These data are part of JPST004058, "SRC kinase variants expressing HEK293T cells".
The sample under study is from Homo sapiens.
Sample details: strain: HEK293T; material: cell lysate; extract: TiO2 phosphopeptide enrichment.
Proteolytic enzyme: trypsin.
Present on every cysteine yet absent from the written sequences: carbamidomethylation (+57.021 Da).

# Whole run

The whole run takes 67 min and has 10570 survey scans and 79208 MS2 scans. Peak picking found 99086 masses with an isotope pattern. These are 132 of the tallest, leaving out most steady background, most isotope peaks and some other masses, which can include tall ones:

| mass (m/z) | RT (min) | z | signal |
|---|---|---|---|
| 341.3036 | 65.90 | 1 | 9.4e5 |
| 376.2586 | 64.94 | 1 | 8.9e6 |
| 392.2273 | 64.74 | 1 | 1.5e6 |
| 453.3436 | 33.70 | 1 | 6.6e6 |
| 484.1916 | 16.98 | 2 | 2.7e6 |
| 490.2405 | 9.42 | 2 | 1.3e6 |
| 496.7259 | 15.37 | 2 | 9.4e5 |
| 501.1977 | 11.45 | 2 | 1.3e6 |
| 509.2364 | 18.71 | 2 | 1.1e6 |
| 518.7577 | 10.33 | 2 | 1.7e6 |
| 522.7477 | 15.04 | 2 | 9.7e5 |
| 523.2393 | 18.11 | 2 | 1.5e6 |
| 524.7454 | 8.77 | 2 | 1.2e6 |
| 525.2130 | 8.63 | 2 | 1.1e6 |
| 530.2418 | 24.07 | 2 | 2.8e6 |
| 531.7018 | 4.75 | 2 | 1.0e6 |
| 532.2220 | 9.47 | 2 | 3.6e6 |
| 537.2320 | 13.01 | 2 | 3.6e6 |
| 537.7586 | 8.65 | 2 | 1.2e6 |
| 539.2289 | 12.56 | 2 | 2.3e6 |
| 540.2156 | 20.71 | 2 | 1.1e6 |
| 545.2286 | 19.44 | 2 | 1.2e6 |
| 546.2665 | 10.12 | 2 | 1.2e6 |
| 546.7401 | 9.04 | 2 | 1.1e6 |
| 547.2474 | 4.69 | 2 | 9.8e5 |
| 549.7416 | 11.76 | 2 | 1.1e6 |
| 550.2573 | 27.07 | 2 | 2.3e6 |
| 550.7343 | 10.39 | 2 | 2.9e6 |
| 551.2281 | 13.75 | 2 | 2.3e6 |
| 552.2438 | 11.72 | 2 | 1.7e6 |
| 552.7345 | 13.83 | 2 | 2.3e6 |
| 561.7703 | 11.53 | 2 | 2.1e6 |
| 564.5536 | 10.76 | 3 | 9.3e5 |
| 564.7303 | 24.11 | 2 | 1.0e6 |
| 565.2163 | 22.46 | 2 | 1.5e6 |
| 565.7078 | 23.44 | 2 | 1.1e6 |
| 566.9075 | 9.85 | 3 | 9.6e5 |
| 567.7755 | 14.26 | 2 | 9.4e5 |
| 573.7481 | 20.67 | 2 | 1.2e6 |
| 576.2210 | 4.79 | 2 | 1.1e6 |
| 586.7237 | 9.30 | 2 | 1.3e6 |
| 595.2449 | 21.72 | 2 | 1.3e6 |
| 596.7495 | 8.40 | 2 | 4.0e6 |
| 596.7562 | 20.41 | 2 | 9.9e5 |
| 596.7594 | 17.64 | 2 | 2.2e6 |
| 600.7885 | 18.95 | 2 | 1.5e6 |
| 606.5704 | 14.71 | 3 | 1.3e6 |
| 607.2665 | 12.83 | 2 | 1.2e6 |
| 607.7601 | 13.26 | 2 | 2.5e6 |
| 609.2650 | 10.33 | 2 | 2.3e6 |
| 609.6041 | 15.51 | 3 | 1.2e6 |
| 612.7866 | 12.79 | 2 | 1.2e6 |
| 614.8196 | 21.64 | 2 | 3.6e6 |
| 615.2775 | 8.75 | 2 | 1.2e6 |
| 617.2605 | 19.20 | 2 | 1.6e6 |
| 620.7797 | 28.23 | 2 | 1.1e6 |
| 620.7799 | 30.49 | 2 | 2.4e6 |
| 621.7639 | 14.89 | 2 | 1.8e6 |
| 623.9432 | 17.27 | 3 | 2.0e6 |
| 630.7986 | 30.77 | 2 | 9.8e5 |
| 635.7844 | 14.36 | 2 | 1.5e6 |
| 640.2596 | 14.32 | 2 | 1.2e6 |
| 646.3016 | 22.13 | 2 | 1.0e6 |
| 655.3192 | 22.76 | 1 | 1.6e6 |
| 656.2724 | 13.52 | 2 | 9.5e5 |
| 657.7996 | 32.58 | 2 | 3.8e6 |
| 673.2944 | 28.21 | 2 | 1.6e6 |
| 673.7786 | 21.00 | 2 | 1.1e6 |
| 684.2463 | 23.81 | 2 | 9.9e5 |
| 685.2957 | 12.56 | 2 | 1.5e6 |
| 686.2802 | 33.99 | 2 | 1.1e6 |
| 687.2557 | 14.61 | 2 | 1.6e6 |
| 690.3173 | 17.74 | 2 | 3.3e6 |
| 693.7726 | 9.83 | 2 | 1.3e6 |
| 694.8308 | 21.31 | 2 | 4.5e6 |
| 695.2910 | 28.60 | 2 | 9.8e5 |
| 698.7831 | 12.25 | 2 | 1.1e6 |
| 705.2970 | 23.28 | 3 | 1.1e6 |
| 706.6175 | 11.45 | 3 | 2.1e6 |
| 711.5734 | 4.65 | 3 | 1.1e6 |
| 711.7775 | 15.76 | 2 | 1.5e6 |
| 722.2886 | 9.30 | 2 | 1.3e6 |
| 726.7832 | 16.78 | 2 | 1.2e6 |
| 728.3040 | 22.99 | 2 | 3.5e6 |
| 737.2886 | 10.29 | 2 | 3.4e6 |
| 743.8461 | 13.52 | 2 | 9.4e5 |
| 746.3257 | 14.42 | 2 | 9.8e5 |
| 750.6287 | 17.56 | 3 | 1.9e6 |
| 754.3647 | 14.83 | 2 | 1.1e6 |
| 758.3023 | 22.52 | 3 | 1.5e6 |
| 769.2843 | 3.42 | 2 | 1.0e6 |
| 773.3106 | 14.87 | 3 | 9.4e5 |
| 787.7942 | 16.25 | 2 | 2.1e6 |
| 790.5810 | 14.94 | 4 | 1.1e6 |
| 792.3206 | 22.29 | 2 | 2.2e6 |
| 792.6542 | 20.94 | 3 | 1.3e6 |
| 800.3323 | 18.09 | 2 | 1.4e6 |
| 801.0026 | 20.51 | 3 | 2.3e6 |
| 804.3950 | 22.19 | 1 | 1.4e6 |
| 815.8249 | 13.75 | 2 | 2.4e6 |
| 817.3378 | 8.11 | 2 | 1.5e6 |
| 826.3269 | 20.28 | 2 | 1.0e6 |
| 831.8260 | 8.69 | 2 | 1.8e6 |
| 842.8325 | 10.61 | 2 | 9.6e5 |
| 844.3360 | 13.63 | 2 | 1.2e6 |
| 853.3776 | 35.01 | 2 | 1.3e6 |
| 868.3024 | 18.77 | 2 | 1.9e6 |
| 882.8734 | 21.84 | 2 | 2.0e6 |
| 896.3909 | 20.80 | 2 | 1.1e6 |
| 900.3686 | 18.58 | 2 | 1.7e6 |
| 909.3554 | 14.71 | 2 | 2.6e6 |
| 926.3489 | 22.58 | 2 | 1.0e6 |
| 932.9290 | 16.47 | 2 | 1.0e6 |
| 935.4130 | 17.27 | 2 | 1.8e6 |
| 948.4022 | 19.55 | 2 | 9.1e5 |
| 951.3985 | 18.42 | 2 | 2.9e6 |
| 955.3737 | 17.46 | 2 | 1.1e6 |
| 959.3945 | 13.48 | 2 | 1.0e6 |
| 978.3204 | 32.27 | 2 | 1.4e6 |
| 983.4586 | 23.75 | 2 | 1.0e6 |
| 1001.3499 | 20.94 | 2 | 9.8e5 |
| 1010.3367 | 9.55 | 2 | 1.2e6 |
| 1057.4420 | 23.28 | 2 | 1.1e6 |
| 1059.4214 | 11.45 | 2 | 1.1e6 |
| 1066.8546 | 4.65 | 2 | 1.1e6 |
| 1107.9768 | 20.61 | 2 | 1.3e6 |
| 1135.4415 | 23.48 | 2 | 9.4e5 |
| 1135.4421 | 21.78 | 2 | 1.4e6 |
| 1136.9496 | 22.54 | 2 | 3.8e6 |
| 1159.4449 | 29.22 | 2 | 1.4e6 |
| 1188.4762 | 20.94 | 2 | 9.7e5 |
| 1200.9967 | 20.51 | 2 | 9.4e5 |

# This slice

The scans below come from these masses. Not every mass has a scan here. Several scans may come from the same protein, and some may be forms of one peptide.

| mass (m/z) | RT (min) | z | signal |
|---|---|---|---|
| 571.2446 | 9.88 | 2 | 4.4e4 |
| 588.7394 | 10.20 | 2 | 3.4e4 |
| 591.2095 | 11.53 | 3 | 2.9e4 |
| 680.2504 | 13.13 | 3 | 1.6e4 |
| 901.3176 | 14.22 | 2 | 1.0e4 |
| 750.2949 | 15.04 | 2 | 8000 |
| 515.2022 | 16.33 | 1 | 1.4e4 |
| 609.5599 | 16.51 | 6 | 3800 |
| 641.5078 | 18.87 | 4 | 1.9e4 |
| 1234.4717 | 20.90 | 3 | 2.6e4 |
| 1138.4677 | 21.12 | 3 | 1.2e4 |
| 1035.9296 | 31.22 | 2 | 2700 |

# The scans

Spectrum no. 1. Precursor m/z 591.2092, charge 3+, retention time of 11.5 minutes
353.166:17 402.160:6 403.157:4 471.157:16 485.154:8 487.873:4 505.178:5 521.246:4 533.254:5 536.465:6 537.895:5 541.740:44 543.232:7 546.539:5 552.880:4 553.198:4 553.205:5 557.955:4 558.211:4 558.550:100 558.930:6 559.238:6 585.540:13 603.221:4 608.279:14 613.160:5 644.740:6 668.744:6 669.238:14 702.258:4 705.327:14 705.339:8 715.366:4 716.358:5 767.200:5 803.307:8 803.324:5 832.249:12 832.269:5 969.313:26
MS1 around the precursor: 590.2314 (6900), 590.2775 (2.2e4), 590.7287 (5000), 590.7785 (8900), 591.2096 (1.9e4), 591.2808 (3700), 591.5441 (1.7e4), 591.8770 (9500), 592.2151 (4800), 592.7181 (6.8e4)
Peak annotations: y3 +S[Phospho]YR 505.178, y7 803.307, y7^2 402.160, b6 832.249, b7 +H 969.313, b7^2 485.154, y5-98 521.246, y6-98 608.279, y7-98 705.327, y7-98^2 353.166, b4-17 613.160, b12-98^2 668.744, precursor-98^3 558.550, precursor-17^3 585.540
Plausible peptides:
1. DRDY[Phospho]SDHPSGGS[Phospho]YR [80%]
2. DRDY[Phospho]SDHPS[Phospho]GGSYR [5%]
Localization is not certain.
Protein: RNA-binding motif protein, X chromosome (RBMX, P38159) (or a close relative)

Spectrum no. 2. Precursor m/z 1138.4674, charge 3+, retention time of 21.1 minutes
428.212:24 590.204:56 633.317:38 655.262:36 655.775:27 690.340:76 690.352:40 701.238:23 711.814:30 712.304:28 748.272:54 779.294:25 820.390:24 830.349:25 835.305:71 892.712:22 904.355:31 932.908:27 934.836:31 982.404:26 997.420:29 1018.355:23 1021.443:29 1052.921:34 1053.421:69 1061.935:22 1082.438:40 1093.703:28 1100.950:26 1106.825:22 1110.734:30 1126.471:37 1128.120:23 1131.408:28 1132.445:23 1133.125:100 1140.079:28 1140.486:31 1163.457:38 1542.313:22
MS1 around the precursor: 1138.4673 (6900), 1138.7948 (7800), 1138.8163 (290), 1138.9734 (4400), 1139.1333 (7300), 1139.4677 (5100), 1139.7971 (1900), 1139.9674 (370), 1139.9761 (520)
Peak annotations: y6 633.317, y7 +G 690.340, y10 +SDE 1021.443, y13^2 +GAC 655.262, y14^2 +I 711.814, y19^2 997.420, y20^2 +E 1061.935, y21^2 +E 1126.471, b7 590.204, b9 +AS 748.272, b10 +S 835.305, y11-18 1163.457, y20-17^2 1053.421, precursor-18^3 1132.445, internal QGEI 428.212
Plausible peptides:
1. EGGGDSSASSPTEEEQEQGEIGACSDEGTAQEGK [90%]
Protein: MARCKS-related protein (MARCKSL1, P49006)

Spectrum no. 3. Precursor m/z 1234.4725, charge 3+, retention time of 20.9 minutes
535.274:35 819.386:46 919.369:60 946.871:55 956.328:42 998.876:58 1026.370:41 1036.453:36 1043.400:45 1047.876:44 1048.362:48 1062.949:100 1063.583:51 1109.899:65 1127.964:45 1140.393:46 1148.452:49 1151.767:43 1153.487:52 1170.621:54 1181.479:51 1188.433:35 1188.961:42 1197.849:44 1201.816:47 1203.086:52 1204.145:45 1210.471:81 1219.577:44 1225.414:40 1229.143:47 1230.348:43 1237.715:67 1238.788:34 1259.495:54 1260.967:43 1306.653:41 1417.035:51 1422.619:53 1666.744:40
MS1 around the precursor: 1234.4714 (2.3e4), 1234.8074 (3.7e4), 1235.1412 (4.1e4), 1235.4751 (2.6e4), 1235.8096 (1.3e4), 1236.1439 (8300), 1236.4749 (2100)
Peak annotations: y8 819.386, y11 +CSD 1181.479, y14 +IGA 1422.619, b10 956.328, b21^2 1140.393, b24^2 +IGA 1260.967, b22-17^2 1188.433, precursor-98^3 1201.816
Plausible peptides:
1. KEGGGDSSAS[Phospho]S[Phospho]PTEEEQEQGEIGACSDEGTAQEGK [15%]
2. KEGGGDSS[Phospho]ASS[Phospho]PTEEEQEQGEIGACSDEGTAQEGK [15%]
3. KEGGGDS[Phospho]SASS[Phospho]PTEEEQEQGEIGACSDEGTAQEGK [15%]
Localization is not certain.
Protein: MARCKS-related protein (MARCKSL1, P49006), if the peptide is right

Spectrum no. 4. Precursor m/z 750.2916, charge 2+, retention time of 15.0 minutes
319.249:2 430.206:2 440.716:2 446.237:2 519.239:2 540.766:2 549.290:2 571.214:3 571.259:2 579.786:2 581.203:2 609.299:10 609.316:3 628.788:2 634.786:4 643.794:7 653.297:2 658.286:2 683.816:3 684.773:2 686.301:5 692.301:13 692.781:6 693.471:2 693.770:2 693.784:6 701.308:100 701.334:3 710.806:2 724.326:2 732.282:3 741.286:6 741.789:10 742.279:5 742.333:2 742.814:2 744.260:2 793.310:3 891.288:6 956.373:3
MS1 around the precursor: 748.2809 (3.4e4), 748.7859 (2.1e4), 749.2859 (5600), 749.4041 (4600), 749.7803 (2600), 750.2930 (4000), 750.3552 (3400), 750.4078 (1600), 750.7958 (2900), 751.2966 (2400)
Peak annotations: y4 446.237, y5 +Y 609.299, y6 +D 724.326, y7^2 +R 440.716, y11^2 692.781, b7 891.288, y11-98^2 643.794, b7-98 793.310, b8-98 956.373, precursor-98^2 701.308, precursor-18^2 741.286, precursor-18^2+i 741.789
Plausible peptides:
1. DSYS[Phospho]SRDYPSSR [35%]
2. DSYSS[Phospho]RDYPSSR [30%]
3. DS[Phospho]YSSRDYPSSR [20%]
Localization is not certain.
Protein: RNA-binding motif protein, X chromosome (RBMX, P38159) (or a close relative)

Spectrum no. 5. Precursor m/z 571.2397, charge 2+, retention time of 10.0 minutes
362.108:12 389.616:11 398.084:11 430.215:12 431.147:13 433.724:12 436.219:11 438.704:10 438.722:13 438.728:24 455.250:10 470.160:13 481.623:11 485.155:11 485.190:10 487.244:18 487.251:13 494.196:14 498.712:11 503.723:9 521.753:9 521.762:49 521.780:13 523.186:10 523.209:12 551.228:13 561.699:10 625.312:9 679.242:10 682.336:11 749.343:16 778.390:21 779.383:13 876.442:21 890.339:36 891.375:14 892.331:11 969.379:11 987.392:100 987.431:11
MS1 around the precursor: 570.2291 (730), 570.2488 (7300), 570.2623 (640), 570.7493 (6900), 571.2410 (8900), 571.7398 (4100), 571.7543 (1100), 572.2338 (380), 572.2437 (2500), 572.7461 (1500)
Peak annotations: y8 890.339, y9 +P 987.392, y9^2 494.196, b5 436.219, b6 +Y[Phospho] 679.242, y9-18 969.379, y9-18^2 485.190
Plausible peptides:
1. GPPPSY[Phospho]GGSSR [90%]
Protein: RNA-binding motif protein, X chromosome (RBMX, P38159) (or a close relative)

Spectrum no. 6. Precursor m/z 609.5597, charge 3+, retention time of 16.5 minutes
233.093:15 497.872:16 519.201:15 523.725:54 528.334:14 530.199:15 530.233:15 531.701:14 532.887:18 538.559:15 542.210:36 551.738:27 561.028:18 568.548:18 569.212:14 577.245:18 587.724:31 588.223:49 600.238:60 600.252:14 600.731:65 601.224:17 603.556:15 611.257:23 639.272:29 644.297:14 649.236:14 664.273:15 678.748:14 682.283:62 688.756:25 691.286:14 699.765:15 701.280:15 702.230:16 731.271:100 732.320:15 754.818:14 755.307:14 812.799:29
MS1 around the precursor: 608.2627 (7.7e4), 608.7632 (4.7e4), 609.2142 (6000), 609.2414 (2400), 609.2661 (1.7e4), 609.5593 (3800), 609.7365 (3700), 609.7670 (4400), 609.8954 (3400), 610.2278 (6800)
Peak annotations: y5 649.236, y9^2 600.731, y12^2 +SSS 731.271, y13^2 +Y 812.799, y13^3 542.210, y9-98^2 551.738, y11-18^2 678.748, y12-98^2 682.283, b11-18^2 702.230, precursor-18^3 603.556
Plausible peptides:
1. DSYSSSRS[Phospho]DLY[Phospho]SSGR [40%]
2. DSYSSSRS[Phospho]DLYS[Phospho]SGR [10%]
3. DSYSSSRS[Phospho]DLYSS[Phospho]GR [10%]
4. DSYSSS[Phospho]RSDLY[Phospho]SSGR [5%]
Localization is not certain.
Protein: RNA-binding motif protein, X chromosome (RBMX, P38159), if the peptide is right

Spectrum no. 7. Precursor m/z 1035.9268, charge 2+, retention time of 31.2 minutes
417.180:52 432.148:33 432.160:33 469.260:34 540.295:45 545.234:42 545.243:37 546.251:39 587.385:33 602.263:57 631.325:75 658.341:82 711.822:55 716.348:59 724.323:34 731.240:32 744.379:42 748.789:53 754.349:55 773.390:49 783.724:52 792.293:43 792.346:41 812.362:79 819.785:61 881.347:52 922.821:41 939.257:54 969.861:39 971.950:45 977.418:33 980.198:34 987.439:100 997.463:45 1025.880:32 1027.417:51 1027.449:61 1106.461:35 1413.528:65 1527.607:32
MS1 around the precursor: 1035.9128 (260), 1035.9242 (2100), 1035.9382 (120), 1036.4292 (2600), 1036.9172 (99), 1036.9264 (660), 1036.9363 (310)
Peak annotations: y7 792.346, y13 1413.528, b5 432.160, b6 +I 545.243, b11 997.463, b9-18 754.349, precursor-17^2 1027.417
Plausible peptides:
1. GADGMILGGPQS[Phospho]DSDTDAQR [80%]
2. GADGMILGGPQSDS[Phospho]DTDAQR [5%]
Localization is not certain.
Protein: ATPase family gene 2 protein homolog A (AFG2A, Q8NB90)

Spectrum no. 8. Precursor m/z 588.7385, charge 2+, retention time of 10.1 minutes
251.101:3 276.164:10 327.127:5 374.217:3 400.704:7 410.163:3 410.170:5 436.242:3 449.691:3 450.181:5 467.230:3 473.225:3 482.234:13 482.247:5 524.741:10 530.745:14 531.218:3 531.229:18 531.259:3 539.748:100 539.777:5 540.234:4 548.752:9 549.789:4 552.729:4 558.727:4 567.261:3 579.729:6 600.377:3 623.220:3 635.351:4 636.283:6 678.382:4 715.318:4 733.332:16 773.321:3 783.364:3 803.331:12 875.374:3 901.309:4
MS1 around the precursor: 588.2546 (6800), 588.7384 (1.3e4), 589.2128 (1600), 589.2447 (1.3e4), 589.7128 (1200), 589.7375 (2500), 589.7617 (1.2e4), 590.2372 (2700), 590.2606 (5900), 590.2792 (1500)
Peak annotations: y2 +TR 276.164, y7^2 449.691, y8^2 +Y 531.229, b7 901.309, y7-98^2 400.704, y8-98^2 482.234, b7-98 803.331, a2 251.101, precursor-98^2 539.748, precursor-18^2 579.729, internal PSS[Phospho]RD 623.220
Plausible peptides:
1. DYPSS[Phospho]RDTR [45%]
2. DYPS[Phospho]SRDTR [45%]
Localization is not certain.
Protein: RNA-binding motif protein, X chromosome (RBMX, P38159) (or a close relative)

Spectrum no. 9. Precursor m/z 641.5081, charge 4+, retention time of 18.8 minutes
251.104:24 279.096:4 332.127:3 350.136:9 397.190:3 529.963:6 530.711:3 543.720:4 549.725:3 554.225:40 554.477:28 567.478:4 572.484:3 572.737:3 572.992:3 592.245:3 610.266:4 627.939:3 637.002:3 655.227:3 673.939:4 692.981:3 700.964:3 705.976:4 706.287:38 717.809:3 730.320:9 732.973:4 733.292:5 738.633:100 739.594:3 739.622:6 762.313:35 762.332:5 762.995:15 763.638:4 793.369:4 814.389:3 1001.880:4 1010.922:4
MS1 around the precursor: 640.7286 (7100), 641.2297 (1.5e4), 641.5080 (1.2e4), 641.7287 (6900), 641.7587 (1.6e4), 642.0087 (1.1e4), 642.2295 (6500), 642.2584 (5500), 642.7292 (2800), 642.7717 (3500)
Peak annotations: y7 793.369, y7^2 397.190, y15^3 673.939, y16^3 +P 706.287, y17^3 +P 738.633, y17^4 554.225, y18^3 +A 762.313, b2 +DY 279.096, b3 +A 350.136, y15-17^2 1001.880, b3-18 332.127, a2 251.104, precursor-18^4 637.002, y17^4+i 554.477
Plausible peptides:
1. DYAPPPRDY[Phospho]TY[Phospho]RDYGHSSSR [35%]
2. DYAPPPRDY[Phospho]TYRDY[Phospho]GHSSSR [20%]
3. DYAPPPRDYTY[Phospho]RDY[Phospho]GHSSSR [10%]
Localization is not certain.
Protein: RNA-binding motif protein, X chromosome (RBMX, P38159) (or a close relative), if the peptide is right

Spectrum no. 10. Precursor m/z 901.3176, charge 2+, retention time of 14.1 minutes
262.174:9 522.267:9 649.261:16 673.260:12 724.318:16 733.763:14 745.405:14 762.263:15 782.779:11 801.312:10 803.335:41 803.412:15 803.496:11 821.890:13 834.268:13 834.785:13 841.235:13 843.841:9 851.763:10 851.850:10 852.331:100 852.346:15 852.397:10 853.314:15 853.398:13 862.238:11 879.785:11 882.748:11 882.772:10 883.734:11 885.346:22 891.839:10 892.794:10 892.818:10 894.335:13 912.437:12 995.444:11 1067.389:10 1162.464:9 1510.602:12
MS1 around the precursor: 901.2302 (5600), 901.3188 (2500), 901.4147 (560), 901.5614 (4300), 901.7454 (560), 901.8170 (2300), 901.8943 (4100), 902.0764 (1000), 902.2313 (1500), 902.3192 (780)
Peak annotations: y4 522.267, y8 995.444, y9 +S[Phospho] 1162.464, y11^2 +HS[Phospho] 733.763, y12^2 +G 762.263, y13-18^2 834.785, precursor-98^2 852.331, precursor-17^2 892.794
Plausible peptides:
1. DYGHS[Phospho]S[Phospho]SRDDYPSR [30%]
2. DYGHS[Phospho]SS[Phospho]RDDYPSR [15%]
3. DYGHSS[Phospho]S[Phospho]RDDYPSR [10%]
4. DY[Phospho]GHSS[Phospho]SRDDYPSR [10%]
Localization is not certain.
Protein: RNA-binding motif protein, X chromosome (RBMX, P38159) (or a close relative), if the peptide is right

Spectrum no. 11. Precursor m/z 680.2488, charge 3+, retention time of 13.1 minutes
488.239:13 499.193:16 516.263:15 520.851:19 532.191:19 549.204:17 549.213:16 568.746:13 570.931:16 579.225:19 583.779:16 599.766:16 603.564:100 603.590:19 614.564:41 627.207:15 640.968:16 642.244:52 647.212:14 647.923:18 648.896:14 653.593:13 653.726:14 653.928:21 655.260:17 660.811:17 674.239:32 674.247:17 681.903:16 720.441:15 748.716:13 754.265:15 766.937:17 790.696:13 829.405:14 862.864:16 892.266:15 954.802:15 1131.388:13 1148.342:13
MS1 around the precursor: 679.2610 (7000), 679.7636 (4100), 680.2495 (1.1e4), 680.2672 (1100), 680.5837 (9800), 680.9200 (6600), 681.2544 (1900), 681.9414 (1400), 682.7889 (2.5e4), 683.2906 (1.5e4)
Peak annotations: y4 532.191, y5 +D 647.212, y14^3 603.564, b12^2 754.265, precursor-18^3 674.247
Plausible peptides:
1. DDY[Phospho]PSRGYSDRDGY[Phospho]GR [20%]
2. DDYPSRGY[Phospho]SDRDGY[Phospho]GR [15%]
3. DDYPSRGYS[Phospho]DRDGY[Phospho]GR [10%]
4. DDYPS[Phospho]RGYSDRDGY[Phospho]GR [10%]
Localization is not certain.
Protein: RNA-binding motif protein, X chromosome (RBMX, P38159), if the peptide is right

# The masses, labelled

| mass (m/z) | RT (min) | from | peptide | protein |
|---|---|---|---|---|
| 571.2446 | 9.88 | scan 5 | GPPPSY[Phospho]GGSSR | RBMX (or a close relative) |
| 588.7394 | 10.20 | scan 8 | DYPSS[Phospho]RDTR (site uncertain) | RBMX (or a close relative) |
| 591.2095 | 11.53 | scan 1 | DRDY[Phospho]SDHPSGGS[Phospho]YR (site uncertain) | RBMX (or a close relative) |
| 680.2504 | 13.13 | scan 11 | DDY[Phospho]PSRGYSDRDGY[Phospho]GR (only a guess) | RBMX, if the peptide is right |
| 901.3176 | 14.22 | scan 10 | DYGHS[Phospho]S[Phospho]SRDDYPSR (only a guess) | RBMX (or a close relative), if the peptide is right |
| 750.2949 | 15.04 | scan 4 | DSYS[Phospho]SRDYPSSR (site uncertain) | RBMX (or a close relative) |
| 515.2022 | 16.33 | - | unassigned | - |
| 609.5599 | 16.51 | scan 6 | DSYSSSRS[Phospho]DLY[Phospho]SSGR (only a guess) | RBMX, if the peptide is right |
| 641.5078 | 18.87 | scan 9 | DYAPPPRDY[Phospho]TY[Phospho]RDYGHSSSR (only a guess) | RBMX (or a close relative), if the peptide is right |
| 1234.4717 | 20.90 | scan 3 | KEGGGDSSAS[Phospho]S[Phospho]PTEEEQEQGEIGACSDEGTAQEGK (only a guess) | MARCKSL1, if the peptide is right |
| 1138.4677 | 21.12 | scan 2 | EGGGDSSASSPTEEEQEQGEIGACSDEGTAQEGK | MARCKSL1 |
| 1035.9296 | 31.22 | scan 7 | GADGMILGGPQS[Phospho]DSDTDAQR (site uncertain) | AFG2A |

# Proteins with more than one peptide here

- Scans 1, 4, 5 and 8: 4 peptides of RNA-binding motif protein, X chromosome (RBMX, P38159). These scans cover residues 218-232, 269-282 and 299-309 of its 391 residues. Each could also come from a close relative. Scans 6, 9, 10 and 11 may belong here too.